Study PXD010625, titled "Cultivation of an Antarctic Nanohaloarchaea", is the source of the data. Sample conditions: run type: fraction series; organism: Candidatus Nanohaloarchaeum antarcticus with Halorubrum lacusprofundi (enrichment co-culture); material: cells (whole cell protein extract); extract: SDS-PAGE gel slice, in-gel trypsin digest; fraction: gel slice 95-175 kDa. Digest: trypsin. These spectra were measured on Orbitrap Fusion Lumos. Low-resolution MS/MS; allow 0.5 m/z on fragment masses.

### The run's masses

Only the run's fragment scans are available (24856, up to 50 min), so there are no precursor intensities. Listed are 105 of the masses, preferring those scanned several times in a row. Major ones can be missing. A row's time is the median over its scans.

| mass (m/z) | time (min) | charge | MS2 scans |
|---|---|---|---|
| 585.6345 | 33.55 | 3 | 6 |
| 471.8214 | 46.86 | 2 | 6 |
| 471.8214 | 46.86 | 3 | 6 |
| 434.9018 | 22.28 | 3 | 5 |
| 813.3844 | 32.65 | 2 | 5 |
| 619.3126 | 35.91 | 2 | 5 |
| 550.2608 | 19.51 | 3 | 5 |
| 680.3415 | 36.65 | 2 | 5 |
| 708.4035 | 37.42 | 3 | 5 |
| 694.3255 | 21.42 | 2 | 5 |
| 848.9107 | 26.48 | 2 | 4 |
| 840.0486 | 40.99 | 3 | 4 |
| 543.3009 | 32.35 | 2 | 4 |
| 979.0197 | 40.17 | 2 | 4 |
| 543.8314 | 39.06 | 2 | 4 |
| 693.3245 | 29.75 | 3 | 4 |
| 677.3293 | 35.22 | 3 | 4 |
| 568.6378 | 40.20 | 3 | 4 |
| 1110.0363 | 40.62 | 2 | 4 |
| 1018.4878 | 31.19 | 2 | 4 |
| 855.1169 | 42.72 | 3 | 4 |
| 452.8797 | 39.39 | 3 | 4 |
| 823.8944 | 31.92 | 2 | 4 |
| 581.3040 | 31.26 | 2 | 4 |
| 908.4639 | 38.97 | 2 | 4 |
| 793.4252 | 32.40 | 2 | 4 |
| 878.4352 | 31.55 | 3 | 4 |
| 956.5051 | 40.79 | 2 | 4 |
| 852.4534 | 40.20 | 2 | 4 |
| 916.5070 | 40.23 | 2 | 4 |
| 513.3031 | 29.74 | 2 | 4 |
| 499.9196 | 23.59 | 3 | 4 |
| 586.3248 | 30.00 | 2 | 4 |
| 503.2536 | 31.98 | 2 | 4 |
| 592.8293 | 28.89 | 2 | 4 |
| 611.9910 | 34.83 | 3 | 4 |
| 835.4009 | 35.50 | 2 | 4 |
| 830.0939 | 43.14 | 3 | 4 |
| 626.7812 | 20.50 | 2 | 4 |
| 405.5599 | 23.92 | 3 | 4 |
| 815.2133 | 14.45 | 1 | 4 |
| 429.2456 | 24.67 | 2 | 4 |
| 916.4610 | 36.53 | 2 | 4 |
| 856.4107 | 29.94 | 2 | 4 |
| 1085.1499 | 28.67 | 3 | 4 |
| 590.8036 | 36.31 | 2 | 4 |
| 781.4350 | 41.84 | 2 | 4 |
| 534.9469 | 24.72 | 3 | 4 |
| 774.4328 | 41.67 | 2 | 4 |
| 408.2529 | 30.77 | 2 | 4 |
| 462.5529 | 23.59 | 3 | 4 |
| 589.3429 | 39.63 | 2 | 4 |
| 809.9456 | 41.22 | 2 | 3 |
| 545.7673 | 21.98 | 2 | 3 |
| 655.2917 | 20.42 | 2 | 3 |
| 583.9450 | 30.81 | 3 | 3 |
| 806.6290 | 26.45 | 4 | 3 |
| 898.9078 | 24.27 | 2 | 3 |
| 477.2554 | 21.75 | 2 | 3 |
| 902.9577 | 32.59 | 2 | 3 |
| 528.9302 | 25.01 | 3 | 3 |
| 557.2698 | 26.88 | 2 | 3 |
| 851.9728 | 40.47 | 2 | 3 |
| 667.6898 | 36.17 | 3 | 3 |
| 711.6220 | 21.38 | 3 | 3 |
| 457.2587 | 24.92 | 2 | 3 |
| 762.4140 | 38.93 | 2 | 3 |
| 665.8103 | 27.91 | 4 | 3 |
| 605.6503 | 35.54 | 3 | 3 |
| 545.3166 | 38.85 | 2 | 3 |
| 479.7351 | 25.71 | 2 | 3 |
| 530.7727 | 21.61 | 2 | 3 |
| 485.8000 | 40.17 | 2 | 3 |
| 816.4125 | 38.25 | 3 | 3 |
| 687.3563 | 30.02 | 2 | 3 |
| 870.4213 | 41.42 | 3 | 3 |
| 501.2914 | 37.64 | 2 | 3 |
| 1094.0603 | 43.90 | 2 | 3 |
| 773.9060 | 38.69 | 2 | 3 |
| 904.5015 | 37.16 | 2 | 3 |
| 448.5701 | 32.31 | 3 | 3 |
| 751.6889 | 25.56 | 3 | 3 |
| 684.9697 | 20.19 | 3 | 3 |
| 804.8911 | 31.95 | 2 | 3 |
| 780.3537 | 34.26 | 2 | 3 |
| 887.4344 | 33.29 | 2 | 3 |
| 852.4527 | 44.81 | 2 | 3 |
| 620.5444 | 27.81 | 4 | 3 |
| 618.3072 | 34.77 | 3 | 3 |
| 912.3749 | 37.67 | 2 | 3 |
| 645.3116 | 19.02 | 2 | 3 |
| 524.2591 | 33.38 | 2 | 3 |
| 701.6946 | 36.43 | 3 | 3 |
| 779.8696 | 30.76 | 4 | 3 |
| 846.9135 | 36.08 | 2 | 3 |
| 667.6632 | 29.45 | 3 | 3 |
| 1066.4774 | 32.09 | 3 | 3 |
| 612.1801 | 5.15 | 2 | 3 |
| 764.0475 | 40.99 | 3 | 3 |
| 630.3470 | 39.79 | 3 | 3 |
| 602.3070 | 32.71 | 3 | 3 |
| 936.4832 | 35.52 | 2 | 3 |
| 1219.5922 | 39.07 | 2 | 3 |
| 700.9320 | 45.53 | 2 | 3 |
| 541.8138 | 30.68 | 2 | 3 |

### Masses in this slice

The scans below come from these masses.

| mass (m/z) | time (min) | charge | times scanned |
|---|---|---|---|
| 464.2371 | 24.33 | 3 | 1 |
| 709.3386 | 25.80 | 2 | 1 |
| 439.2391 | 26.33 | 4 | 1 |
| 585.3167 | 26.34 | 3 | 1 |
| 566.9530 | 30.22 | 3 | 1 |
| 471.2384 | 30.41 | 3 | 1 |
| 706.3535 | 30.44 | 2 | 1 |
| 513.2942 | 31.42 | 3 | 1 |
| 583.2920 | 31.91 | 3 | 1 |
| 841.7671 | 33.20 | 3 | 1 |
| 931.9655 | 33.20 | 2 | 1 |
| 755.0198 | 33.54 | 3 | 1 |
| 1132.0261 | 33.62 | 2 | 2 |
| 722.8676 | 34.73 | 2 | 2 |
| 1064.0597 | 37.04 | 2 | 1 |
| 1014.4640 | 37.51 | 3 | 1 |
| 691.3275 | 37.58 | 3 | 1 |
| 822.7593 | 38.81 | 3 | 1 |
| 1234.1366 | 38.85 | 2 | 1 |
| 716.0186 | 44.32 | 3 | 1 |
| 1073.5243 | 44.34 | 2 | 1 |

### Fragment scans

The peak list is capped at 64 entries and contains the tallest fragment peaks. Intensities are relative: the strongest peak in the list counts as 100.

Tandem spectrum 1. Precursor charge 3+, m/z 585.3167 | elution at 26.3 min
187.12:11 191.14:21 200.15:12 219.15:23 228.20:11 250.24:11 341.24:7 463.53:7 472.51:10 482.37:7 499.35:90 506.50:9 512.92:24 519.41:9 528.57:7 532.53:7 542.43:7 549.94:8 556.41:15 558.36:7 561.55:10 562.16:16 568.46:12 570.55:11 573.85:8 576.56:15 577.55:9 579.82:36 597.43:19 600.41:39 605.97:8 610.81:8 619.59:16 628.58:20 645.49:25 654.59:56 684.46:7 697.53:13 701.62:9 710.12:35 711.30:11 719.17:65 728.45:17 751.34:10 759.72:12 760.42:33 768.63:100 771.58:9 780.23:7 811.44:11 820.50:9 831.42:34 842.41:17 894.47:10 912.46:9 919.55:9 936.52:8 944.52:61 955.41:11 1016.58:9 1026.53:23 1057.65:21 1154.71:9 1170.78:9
Putative peptide: AFVEHLNTNKTPLNR - confident
Matched peaks: 768.63: y(13)^2 | 499.35: y(4) | 719.17: y(12)^2 | 654.59: y(11)^2 | 600.41: y(5) | 710.12: y(12)-H2O^2 | 645.49: y(11)-H2O^2 | 512.92: y(13)^3 | 1026.53: b(9) | 219.15: b(2) | 191.14: a(2) | 1057.65: y(9) | 628.58: b(11)^2 | 842.41: y(7) or y(14)^2 | 728.45: y(6) | 619.59: b(11)-H2O^2 | 697.53: b(6) | 811.44: b(7) | 250.24: y(4)^2 | 472.51: y(8)^2 | 894.47: b(8)-H2O | 1154.71: b(10) | 912.46: b(8) | 1170.78: y(10) | 482.37: y(4)-NH3 | 463.53: y(8)-H2O^2

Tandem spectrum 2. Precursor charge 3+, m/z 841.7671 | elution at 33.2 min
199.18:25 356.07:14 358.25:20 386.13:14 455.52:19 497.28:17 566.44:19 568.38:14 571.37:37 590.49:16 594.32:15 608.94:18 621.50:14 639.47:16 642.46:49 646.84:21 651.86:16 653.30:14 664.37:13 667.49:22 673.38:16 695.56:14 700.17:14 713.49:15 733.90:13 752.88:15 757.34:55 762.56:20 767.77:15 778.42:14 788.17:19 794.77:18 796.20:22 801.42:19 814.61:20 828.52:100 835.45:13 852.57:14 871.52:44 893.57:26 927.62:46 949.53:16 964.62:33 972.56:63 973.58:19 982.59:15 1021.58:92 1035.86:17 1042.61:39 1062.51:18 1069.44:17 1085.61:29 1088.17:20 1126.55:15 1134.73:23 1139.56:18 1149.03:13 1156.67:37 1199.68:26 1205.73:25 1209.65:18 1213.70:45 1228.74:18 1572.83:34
Putative peptide: LLAVMANE[Carbamidomethyl]VAGLAGNDVADAPAIDR - possible; alternatively LLAVM[Carbamidomethyl]ANEVAGLAGNDVADAPAIDR - unlikely
The peaks do not settle the modification site.
Matched peaks for the leading candidate: 828.52: y(8) | 757.34: y(7) | 642.46: y(6) | 927.62: y(9) | 1213.70: y(12) | 871.52: a(8) | 1042.61: y(10) | 571.37: y(5) | 1156.67: y(11) | 1205.73: y(24)^2 | 199.18: a(2) or b(4)^2 | 713.49: b(7) | 1126.55: b(11) | 695.56: b(7)-H2O | 1149.03: y(23)^2

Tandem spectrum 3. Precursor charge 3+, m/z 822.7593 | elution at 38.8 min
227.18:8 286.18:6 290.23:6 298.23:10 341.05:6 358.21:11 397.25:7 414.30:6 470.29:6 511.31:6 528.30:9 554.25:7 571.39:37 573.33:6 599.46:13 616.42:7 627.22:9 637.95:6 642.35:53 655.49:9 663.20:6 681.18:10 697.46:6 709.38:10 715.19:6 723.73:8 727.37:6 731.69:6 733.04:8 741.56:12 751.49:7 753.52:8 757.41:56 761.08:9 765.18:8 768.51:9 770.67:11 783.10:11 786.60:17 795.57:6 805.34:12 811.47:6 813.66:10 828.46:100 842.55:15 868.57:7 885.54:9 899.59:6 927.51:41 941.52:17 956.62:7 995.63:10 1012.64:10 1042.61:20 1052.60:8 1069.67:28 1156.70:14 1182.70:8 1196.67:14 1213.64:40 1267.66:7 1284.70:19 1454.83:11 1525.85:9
Putative peptide: LLAVMANEVAGLAGNDVADAPAIDR - confident
Matched peaks: 828.46: y(8) | 757.41: y(7) | 642.35: y(6) | 927.51: y(9) | 1213.64: y(12) | 571.39: y(5) | 1069.67: b(11) | 1042.61: y(10) | 1284.70: y(13) | 941.52: b(9) | 842.55: b(8) | 1156.70: y(11) | 1196.67: y(12)-NH3 | 599.46: b(6) | 770.67: b(16)^2 | 1454.83: y(15) | 995.63: b(10)-NH3 | 298.23: b(3) | 1012.64: b(10) | 627.22: b(13)^2 | 1525.85: y(16) | 528.30: b(5) | 227.18: b(2) | 1182.70: b(12) | 1052.60: b(11)-NH3 | 1267.66: y(13)-NH3 | 868.57: y(18)-H2O^2 | 397.25: b(4) | 290.23: y(2) | 286.18: y(5)^2

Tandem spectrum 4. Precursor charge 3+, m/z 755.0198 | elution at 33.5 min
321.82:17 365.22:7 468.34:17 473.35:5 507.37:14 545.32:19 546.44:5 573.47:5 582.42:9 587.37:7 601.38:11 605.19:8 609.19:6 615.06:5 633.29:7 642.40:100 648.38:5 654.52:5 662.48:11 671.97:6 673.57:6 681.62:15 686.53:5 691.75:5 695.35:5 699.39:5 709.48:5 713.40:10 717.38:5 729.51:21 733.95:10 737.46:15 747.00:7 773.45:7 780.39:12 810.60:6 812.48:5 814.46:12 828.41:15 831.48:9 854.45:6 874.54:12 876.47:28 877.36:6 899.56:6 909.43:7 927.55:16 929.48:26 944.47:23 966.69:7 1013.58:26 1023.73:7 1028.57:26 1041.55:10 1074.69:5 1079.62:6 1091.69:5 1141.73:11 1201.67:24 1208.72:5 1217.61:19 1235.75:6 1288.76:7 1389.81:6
Putative peptide: YPLVDGQGNFGSVDGDPPAAMR - probable
Matched peaks: 642.40: y(6) | 929.48: y(9) | 1028.57: y(10) | 944.47: b(9) | 545.32: y(5) | 1217.61: b(12)-H2O | 321.82: y(6)^2 | 927.55: b(9)-NH3 | 814.46: y(8) | 1041.55: y(21)-H2O^2 | 773.45: b(7) | 1235.75: b(12) | 899.56: b(18)-H2O^2 | 473.35: b(4) | 1091.69: b(10) | 546.44: y(5) iso1 | 717.38: y(14)^2 | 812.48: b(8)-H2O

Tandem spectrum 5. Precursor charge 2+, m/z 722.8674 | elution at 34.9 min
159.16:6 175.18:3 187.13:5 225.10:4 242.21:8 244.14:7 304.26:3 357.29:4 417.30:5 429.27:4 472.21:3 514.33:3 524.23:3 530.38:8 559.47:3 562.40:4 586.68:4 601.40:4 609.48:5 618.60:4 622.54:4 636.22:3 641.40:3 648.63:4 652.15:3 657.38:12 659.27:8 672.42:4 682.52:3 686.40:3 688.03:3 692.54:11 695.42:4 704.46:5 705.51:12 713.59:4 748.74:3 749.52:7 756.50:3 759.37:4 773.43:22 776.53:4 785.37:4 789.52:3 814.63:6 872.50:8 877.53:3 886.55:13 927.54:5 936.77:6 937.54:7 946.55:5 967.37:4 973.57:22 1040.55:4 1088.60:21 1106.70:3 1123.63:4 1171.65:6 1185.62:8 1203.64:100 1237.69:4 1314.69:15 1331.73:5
Putative peptide: LQDDSLNELLER - confident
Matched peaks: 1203.64: y(10) | 973.57: y(8) | 773.43: y(6) | 1088.60: y(9) | 1314.69: y(11)-NH3 | 886.55: y(7) | 657.38: y(11)-H2O^2 | 1185.62: y(10)-H2O | 242.21: b(2) | 530.38: y(4) | 659.27: y(5) | 1331.73: y(11) | 417.30: y(3) | 1123.63: b(10)-H2O | 357.29: b(3) | 225.10: b(2)-NH3 | 672.42: b(6) | 175.18: y(1) | 304.26: y(2) | 756.50: y(6)-NH3 | 472.21: b(4) | 641.40: y(5)-H2O

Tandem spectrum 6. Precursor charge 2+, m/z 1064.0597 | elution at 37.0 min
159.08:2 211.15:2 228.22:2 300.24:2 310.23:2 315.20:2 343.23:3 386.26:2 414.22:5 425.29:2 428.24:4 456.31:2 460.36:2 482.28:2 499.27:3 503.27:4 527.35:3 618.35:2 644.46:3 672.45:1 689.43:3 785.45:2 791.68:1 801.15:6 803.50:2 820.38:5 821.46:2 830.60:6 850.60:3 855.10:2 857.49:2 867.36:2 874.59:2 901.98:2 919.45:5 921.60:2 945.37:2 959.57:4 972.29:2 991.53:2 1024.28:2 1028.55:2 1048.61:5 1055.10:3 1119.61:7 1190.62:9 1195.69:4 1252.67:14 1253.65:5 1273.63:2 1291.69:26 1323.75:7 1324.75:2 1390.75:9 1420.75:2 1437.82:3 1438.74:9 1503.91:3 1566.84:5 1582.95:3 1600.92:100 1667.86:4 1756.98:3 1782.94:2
Putative peptide: IADAGVPLVTAC[Carbamidomethyl]EGEALSVVR - confident
Matched peaks: 1600.92: y(15) | 1291.69: y(12) | 1190.62: y(11) | 1390.75: y(13) | 1119.61: y(10) | 801.15: y(15)^2 | 830.60: y(8) | 919.45: b(10)-H2O | 428.24: b(5) | 1667.86: b(17) | 959.57: y(9) | 499.27: a(6) | 1756.98: y(17) | 644.46: y(6) | 527.35: b(6) | 1503.91: y(14) | 1582.95: y(15)-H2O | 1055.10: precursor-H2O^2 | 850.60: y(16)^2 | 343.23: a(4) | 300.24: b(3) | 460.36: y(4) | 1273.63: y(12)-H2O

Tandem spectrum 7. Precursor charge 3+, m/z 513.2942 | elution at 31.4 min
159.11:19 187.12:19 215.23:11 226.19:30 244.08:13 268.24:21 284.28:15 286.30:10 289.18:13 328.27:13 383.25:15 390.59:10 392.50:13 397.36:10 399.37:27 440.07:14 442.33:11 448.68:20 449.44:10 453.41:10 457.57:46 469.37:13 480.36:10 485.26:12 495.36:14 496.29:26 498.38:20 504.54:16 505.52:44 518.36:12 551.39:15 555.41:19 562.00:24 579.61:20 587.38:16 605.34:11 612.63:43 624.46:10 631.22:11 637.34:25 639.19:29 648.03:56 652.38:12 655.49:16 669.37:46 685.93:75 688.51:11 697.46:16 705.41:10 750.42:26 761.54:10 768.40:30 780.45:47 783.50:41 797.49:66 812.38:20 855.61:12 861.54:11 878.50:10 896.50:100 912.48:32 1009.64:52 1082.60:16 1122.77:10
Putative peptide: GSVATLLVQNGTLHK - confident
Matched peaks: 896.50: y(8) | 797.49: y(7) | 648.03: y(12)^2 | 1009.64: y(9) | 669.37: y(6) | 505.52: y(9)^2 | 612.63: y(11)^2 | 226.19: b(3)-H2O | 399.37: y(7)^2 | 562.00: y(10)^2 | 448.68: y(8)^2 | 498.38: y(4) | 555.41: y(5) | 697.46: y(13)^2 | 284.28: y(2) | 244.08: b(3) | 652.38: y(6)-NH3 | 397.36: y(3) | 624.46: b(7)-H2O | 480.36: y(4)-H2O | 1122.77: y(10)

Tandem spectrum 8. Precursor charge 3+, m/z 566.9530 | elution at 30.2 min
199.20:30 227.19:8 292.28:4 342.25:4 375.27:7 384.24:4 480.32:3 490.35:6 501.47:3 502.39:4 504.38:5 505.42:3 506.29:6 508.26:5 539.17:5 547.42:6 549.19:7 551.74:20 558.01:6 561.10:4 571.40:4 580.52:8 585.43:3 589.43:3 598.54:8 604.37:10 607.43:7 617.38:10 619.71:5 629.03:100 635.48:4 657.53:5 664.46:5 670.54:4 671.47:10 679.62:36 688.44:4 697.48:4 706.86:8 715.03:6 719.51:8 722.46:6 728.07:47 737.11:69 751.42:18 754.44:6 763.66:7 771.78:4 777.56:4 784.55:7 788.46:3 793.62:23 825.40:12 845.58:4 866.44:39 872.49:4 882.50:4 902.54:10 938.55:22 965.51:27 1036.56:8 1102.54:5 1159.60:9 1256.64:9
Putative peptide: LIDTPGHVDFGGDVTR - confident
Matched peaks: 629.03: y(12)^2 | 737.11: y(14)^2 | 728.07: y(14)-H2O^2 | 866.44: y(8) | 679.62: y(13)^2 | 199.20: a(2) | 965.51: y(9) | 793.62: y(15)^2 | 551.74: y(10)^2 | 751.42: y(7) | 604.37: y(6) | 1159.60: y(11) | 1256.64: y(12) | 580.52: y(11)^2 | 227.19: b(2) | 375.27: y(3) | 547.42: y(5) | 490.35: y(4) | 1102.54: y(10) | 342.25: b(3)

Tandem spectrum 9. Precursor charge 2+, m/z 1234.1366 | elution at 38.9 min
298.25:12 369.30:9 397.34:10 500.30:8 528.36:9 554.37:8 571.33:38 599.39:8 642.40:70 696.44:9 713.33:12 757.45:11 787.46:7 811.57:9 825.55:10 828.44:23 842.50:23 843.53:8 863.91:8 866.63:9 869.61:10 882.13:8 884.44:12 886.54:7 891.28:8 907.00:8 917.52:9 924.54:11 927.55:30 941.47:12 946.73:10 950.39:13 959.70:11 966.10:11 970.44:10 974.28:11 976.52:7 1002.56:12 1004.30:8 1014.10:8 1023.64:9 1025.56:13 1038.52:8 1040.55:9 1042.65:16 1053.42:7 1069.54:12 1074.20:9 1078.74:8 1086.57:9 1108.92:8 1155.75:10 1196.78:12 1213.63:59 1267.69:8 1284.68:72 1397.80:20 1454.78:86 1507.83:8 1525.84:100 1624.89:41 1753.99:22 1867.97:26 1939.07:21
Putative peptide: LLAVMANEVAGLAGNDVADAPAIDR with an M+1 precursor - confident
Matched peaks: 1525.84: y(16) | 1454.78: y(15) | 1284.68: y(13) | 642.40: y(6) | 1213.63: y(12) | 1624.89: y(17) | 571.33: y(5) | 927.55: y(9) | 1867.97: y(19) | 828.44: y(8) | 842.50: b(8) | 1753.99: y(18) | 1939.07: y(20) | 1397.80: y(14) | 1042.65: y(10) | 1025.56: y(10)-NH3 | 941.47: b(9) | 298.25: b(3) | 713.33: b(7) | 1069.54: b(11) | 757.45: y(7) | 924.54: b(9)-NH3 | 825.55: b(8)-NH3 | 397.34: b(4) | 369.30: a(4) | 696.44: b(7)-NH3 | 528.36: b(5) | 554.37: y(5)-NH3 | 599.39: b(6) | 1507.83: y(16)-H2O | 843.53: b(8) iso1 | 1267.69: y(13)-NH3 | 500.30: a(5)

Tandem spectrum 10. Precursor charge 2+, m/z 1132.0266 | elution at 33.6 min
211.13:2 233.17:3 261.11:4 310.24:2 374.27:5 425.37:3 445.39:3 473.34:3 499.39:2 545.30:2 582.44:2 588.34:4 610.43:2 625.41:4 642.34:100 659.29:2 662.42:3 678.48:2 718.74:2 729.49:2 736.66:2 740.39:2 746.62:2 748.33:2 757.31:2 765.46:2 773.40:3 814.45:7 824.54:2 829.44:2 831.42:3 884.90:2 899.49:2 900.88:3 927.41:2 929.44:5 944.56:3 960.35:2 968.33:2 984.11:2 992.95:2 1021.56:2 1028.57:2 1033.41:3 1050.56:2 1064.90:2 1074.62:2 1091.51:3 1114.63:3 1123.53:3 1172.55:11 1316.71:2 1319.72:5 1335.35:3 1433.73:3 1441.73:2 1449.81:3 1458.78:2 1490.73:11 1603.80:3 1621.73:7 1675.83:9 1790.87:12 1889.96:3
The same neutral mass as scan 4, at another charge and at about the same time. Shared peaks include scan 4's b(7), b(9), b(10), y(5), y(6), y(8), y(9) and y(10).
Putative peptide: YPLVDGQGNFGSVDGDPPAAMR - confident
Matched peaks: 642.34: y(6) | 1790.87: y(18) | 1490.73: y(15) | 1172.55: y(12) | 1675.83: y(17) | 1621.73: b(16) | 814.45: y(8) | 1319.72: y(13) | 374.27: b(3) | 929.44: y(9) | 261.11: b(2) | 625.41: y(6)-NH3 | 588.34: b(5) | 1603.80: b(16)-H2O | 445.39: a(4) | 944.56: b(9) | 1433.73: y(14) | 233.17: a(2) | 473.34: b(4) | 773.40: b(7) | 1449.81: b(14) | 1091.51: b(10) | 1889.96: y(19) | 757.31: y(7) | 545.30: y(5) | 1050.56: y(21)^2 | 1316.71: b(13)-H2O | 1074.62: b(10)-NH3 | 1028.57: y(10)

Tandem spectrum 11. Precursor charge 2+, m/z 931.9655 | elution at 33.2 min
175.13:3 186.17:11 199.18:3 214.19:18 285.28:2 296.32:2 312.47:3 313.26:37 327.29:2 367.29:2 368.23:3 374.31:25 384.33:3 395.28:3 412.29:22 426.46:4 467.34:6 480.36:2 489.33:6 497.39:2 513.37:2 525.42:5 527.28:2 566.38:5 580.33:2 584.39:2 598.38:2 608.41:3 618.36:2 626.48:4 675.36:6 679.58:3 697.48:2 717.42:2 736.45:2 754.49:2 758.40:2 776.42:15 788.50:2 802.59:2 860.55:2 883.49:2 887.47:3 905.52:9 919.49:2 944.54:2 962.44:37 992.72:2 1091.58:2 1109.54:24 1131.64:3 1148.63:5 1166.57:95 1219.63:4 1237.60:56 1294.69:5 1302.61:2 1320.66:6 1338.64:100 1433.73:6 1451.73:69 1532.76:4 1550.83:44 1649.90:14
Putative peptide: NVVVITAGFGETGEDGAAR - confident
Matched peaks: 1338.64: y(14) | 1166.57: y(12) | 1451.73: y(15) | 1237.60: y(13) | 1550.83: y(16) | 313.26: b(3) | 962.44: y(10) | 374.31: y(4) | 1109.54: y(11) | 412.29: b(4) | 214.19: b(2) | 776.42: y(8) | 1649.90: y(17) | 186.17: a(2) | 905.52: y(9) | 489.33: y(5) | 675.36: y(7) | 1320.66: y(14)-H2O | 1433.73: y(15)-H2O | 525.42: b(5) | 1148.63: y(12)-H2O | 1532.76: y(16)-H2O | 1219.63: y(13)-H2O | 626.48: b(6) | 384.33: a(4) | 679.58: b(7)-H2O | 395.28: b(4)-NH3 | 887.47: y(9)-H2O | 175.13: y(1) | 608.41: b(6)-H2O | 285.28: a(3) | 296.32: b(3)-NH3 | 944.54: y(10)-H2O | 598.38: a(6) | 1091.58: y(11)-H2O | 618.36: y(6) | 754.49: b(8) | 736.45: b(8)-H2O | 758.40: y(8)-H2O | 697.48: b(7)

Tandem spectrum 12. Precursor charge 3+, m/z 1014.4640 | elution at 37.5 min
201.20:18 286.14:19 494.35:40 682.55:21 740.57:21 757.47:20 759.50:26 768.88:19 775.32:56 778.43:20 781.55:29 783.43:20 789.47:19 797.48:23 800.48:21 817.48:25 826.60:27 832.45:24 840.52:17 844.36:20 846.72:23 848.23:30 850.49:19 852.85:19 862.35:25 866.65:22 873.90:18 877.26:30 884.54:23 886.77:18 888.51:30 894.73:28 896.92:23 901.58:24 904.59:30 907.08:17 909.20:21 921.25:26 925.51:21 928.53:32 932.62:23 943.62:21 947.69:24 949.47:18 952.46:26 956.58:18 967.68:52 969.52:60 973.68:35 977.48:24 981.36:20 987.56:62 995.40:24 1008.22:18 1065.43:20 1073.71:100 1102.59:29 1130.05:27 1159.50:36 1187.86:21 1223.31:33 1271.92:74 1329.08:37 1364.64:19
Putative peptide: DLGVDPADLPDGLAGGVDFDDPDGTRDGNR - confident
Matched peaks: 1073.71: y(21)^2 | 1271.92: y(25)^2 | 987.56: y(9) | 775.32: y(7) | 967.68: y(19)^2 | 494.35: y(9)^2 | 1329.08: y(26)^2 | 1223.31: y(24)^2 | 848.23: y(25)^3 | 1102.59: y(10) | 1130.05: y(22)^2 | 1187.86: y(23)^2 | 740.57: y(13)^2 | 757.47: y(7)-H2O | 783.43: b(8) | 286.14: b(3) | 1364.64: y(12) | 201.20: a(2) | 886.77: y(26)^3

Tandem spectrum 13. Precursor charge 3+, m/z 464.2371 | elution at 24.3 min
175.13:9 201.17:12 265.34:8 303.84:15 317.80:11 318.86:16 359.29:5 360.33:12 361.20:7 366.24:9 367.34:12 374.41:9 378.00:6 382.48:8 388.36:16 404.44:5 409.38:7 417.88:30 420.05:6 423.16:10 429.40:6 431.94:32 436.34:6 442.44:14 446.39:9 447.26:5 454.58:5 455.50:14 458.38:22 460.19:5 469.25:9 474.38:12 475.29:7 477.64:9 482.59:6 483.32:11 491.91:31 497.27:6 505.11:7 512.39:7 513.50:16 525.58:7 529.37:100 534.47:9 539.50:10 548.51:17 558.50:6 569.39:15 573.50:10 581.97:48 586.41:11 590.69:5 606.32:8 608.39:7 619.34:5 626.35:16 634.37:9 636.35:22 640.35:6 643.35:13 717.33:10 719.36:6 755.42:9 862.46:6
Putative peptide: DLHRNPEPAWR - confident
Matched peaks: 529.37: y(4) | 581.97: y(9)^2 | 431.94: b(7)^2 | 636.35: b(5) | 458.38: precursor-H2O^3 | 513.50: y(8)^2 | 388.36: y(9)^3 | 318.86: b(5)^2 | 201.17: a(2) | 367.34: b(6)^2 | 755.42: y(6) | 175.13: y(1) | 366.24: b(3) | 265.34: y(4)^2 | 640.35: y(5)-H2O | 862.46: b(7) | 619.34: b(5)-NH3

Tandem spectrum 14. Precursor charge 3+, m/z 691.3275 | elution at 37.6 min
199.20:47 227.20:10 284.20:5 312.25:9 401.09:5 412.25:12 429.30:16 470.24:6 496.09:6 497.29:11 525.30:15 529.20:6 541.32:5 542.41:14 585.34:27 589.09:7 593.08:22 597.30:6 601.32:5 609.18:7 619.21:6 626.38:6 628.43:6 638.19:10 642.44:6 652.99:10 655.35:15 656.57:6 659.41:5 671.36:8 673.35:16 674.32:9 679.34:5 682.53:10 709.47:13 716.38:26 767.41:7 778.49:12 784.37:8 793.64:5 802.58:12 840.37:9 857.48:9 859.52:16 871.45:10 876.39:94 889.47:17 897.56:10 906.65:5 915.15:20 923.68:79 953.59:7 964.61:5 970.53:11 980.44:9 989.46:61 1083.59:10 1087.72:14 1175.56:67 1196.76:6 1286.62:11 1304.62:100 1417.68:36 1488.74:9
Putative peptide: LIGADNAIEWIC[Carbamidomethyl]MGSEHR - confident
Matched peaks: 1304.62: y(10) | 876.39: y(7) | 923.68: y(16)^2 | 1175.56: y(9) | 989.46: y(8) | 199.20: a(2) | 1417.68: y(11) | 585.34: y(5) | 716.38: y(6) | 859.52: y(14)^2 | 655.35: b(7) | 542.41: b(10)^2 | 709.47: y(11)^2 | 1286.62: y(10)-H2O | 497.29: y(12)^3 | 652.99: y(10)^2 | 897.56: b(9) | 1083.59: b(10) | 227.20: b(2) | 312.25: y(2) | 980.44: y(17)^2 | 1488.74: y(12) | 1196.76: b(11) | 597.30: y(15)^3 | 470.24: b(5) | 284.20: b(3)

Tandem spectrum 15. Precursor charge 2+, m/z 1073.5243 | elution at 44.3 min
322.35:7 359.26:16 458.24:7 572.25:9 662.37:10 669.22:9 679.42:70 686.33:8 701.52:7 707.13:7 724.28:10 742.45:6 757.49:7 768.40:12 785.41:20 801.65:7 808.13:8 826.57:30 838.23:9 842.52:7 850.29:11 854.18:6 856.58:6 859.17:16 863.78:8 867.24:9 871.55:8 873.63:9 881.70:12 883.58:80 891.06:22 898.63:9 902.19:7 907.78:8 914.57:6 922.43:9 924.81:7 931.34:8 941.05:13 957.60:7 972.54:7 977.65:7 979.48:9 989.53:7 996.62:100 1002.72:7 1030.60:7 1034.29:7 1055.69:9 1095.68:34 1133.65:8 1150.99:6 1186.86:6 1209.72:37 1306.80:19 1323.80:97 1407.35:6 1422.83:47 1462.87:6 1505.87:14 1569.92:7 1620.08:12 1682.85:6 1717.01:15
Putative peptide: SDYPNM[Oxidation]VNNVLGFPFLFR - likely; alternatively SDYPNM[Oxidation]VNNVLGFPFIFR - unlikely
The I/L forms fit the peaks equally well.
Matched peaks for the leading candidate: 996.62: y(8) | 1323.80: y(11) | 883.58: y(7) | 679.42: y(5) | 1422.83: y(12) | 1209.72: y(10) | 1095.68: y(9) | 826.57: y(6) | 891.06: y(15)^2 | 785.41: y(13)^2 | 1306.80: y(11)-NH3 | 724.28: b(6) | 662.37: y(5)-NH3 or y(11)^2 | 979.48: y(8)-NH3 | 972.54: y(16)^2 | 1569.92: y(13) | 1034.29: b(9)-NH3 | 707.13: b(6)-NH3 | 322.35: y(2) | 842.52: y(14)^2

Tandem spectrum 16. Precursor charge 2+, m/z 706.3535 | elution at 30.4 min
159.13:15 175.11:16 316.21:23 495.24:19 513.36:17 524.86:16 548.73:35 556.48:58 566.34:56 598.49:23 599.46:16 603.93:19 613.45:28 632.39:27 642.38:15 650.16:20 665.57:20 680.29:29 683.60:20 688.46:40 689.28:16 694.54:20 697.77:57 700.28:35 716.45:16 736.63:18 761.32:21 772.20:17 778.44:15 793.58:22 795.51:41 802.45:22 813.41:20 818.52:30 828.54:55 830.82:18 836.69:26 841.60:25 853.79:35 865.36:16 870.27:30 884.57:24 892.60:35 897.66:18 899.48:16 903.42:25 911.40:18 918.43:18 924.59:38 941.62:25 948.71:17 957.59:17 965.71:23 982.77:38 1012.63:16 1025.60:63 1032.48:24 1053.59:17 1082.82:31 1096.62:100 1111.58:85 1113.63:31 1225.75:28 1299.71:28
Putative peptide: WEATETKPFFR - confident
Matched peaks: 1096.62: y(9) | 1025.60: y(8) | 697.77: precursor-H2O^2 | 566.34: y(4) | 828.54: b(7)-H2O | 795.51: y(6) | 924.59: y(7) | 700.28: b(6)-H2O | 548.73: y(9)^2 | 1225.75: y(10) | 613.45: y(10)^2 | 316.21: b(2) | 694.54: y(5) | 513.36: y(8)^2 | 175.11: y(1) | 778.44: y(6)-NH3

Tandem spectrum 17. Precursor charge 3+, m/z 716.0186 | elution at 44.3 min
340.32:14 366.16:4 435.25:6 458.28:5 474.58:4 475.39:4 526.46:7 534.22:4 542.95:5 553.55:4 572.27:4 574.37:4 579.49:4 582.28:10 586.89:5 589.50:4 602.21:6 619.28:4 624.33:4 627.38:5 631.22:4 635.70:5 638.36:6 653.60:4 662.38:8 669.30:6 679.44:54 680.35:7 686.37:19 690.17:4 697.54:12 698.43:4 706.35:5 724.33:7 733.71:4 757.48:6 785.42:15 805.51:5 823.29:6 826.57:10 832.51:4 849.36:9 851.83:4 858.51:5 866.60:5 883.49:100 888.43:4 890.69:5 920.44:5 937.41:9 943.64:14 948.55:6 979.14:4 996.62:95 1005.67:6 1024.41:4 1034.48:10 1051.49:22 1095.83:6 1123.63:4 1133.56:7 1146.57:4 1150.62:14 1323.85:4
Putative peptide: SDYPNM[Oxidation]VNNVLGFPFLFR - likely; alternatively SDYPNM[Oxidation]VNNVLGFPFIFR - unlikely
The I/L forms fit the peaks equally well.
Matched peaks for the leading candidate: 883.49: y(7) | 996.62: y(8) | 679.44: y(5) | 1051.49: b(9) | 785.42: y(13)^2 | 340.32: y(5)^2 | 1150.62: b(10) | 826.57: y(6) | 1034.48: b(9)-NH3 | 582.28: y(4) | 937.41: b(8) | 680.35: y(5) iso1 | 724.33: b(6) | 526.46: b(9)^2 | 1095.83: y(9) | 823.29: b(7) | 920.44: b(8)-NH3 | 706.35: b(6)-H2O | 366.16: b(3) | 1323.85: y(11)

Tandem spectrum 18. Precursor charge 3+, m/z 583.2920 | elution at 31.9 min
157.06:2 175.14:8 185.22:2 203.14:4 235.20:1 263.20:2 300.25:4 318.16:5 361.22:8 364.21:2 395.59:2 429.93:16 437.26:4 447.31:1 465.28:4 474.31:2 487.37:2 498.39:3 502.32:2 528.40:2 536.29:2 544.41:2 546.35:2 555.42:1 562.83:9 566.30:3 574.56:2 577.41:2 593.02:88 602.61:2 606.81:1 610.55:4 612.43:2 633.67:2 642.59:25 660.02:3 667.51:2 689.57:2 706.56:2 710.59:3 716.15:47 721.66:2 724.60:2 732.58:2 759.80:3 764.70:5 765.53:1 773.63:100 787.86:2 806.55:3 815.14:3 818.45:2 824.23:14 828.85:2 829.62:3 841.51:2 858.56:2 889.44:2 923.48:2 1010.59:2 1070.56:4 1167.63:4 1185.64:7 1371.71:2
Putative peptide: TTDFVPNDLRLDGER - confident
Matched peaks: 773.63: y(13)^2 | 593.02: y(10)^2 | 716.15: y(12)^2 | 642.59: y(11)^2 | 429.93: y(7)^2 | 824.23: y(14)^2 | 361.22: y(3) | 318.16: b(3) | 300.25: b(3)-H2O | 1167.63: y(10)-NH3 | 203.14: b(2) | 1070.56: y(9)-NH3 | 465.28: b(4) | 157.06: y(1)-H2O | 544.41: y(9)^2 | 185.22: b(2)-H2O | 577.41: precursor-H2O^3 | 858.56: y(7)

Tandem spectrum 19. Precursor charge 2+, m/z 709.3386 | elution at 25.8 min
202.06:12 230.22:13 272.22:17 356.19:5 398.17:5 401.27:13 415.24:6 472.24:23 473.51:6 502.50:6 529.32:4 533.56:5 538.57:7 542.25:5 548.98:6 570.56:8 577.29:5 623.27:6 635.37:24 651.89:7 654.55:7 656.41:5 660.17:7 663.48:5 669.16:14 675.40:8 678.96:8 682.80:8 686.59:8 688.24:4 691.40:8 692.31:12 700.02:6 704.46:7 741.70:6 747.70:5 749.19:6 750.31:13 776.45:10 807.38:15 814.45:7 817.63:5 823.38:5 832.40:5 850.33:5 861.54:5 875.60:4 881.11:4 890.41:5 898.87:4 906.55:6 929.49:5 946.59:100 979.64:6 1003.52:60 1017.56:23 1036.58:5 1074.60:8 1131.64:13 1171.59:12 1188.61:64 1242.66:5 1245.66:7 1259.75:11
Putative peptide: not identified

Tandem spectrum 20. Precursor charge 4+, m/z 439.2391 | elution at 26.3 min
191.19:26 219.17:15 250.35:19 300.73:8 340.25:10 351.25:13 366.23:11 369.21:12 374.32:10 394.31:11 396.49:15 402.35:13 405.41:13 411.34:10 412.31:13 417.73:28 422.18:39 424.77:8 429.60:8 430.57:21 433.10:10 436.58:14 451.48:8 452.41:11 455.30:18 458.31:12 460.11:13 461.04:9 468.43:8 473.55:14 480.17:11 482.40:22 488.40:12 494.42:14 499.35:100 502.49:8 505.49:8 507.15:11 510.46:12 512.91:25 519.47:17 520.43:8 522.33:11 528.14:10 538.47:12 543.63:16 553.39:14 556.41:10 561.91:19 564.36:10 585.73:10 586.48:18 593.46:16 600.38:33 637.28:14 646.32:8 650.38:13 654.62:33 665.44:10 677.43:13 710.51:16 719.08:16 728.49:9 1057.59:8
Same neutral mass as scan 1, at another charge and at about the same time. Recurring here: that scan's y(4), y(4)^2, y(5), y(6), y(9), y(11)^2, y(12)^2 and y(13)^3.
Putative peptide: AFVEHLNTNKTPLNR - confident
Matched peaks: 499.35: y(4) | 422.18: y(7)^2 | 600.38: y(5) | 654.62: y(11)^2 | 191.19: a(2) | 512.91: y(13)^3 | 250.35: y(4)^2 | 561.91: y(14)^3 | 719.08: y(12)^2 | 219.17: b(2) | 402.35: y(3) | 585.73: y(10)^2 | 728.49: y(6) | 1057.59: y(9)

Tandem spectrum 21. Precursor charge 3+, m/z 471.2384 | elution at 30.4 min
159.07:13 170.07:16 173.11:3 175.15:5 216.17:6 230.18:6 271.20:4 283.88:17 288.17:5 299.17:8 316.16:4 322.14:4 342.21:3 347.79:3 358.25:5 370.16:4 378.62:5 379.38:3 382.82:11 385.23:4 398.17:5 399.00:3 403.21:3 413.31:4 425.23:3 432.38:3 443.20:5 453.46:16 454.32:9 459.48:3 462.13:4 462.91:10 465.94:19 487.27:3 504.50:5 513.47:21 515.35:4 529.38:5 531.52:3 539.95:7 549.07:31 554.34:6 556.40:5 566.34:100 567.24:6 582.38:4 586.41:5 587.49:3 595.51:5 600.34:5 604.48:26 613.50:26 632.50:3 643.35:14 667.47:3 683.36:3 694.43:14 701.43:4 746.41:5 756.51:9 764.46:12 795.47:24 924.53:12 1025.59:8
Same neutral mass as scan 16, in a different charge state and at about the same time. Recurring here: scan 16's y(4), y(5), y(6), y(7), y(8), y(8)^2, y(9)^2 and y(10)^2.
Putative peptide: WEATETKPFFR - confident
Matched peaks: 566.34: y(4) | 549.07: y(9)^2 | 604.48: y(10)-H2O^2 | 613.50: y(10)^2 | 795.47: y(6) | 513.47: y(8)^2 | 283.88: y(4)^2 | 694.43: y(5) | 924.53: y(7) | 462.91: y(7)^2 | 1025.59: y(8) | 567.24: y(4) iso1 | 175.15: y(1) | 288.17: a(2) | 398.17: y(6)^2 | 322.14: y(2) | 316.16: b(2) | 347.79: y(5)^2

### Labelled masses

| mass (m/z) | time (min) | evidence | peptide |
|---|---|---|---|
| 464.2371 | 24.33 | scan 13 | DLHRNPEPAWR |
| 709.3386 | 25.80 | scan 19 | unknown |
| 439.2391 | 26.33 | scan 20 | AFVEHLNTNKTPLNR |
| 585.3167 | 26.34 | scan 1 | AFVEHLNTNKTPLNR |
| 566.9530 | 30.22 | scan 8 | LIDTPGHVDFGGDVTR |
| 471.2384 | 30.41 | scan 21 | WEATETKPFFR |
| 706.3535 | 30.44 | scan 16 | WEATETKPFFR |
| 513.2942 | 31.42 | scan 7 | GSVATLLVQNGTLHK |
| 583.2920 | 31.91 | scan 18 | TTDFVPNDLRLDGER |
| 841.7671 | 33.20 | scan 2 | LLAVMANE[Carbamidomethyl]VAGLAGNDVADAPAIDR (only a guess) |
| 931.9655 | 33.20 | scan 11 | NVVVITAGFGETGEDGAAR |
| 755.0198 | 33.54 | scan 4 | YPLVDGQGNFGSVDGDPPAAMR |
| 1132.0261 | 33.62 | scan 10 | YPLVDGQGNFGSVDGDPPAAMR |
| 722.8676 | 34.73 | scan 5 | LQDDSLNELLER |
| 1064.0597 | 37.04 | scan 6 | IADAGVPLVTAC[Carbamidomethyl]EGEALSVVR |
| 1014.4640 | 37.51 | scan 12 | DLGVDPADLPDGLAGGVDFDDPDGTRDGNR |
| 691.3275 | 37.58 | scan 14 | LIGADNAIEWIC[Carbamidomethyl]MGSEHR |
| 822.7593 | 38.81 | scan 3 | LLAVMANEVAGLAGNDVADAPAIDR |
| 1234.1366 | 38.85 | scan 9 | LLAVMANEVAGLAGNDVADAPAIDR with an M+1 precursor |
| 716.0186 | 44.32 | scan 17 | SDYPNM[Oxidation]VNNVLGFPFLFR (I or L uncertain) |
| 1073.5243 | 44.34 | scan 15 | SDYPNM[Oxidation]VNNVLGFPFLFR (I or L uncertain) |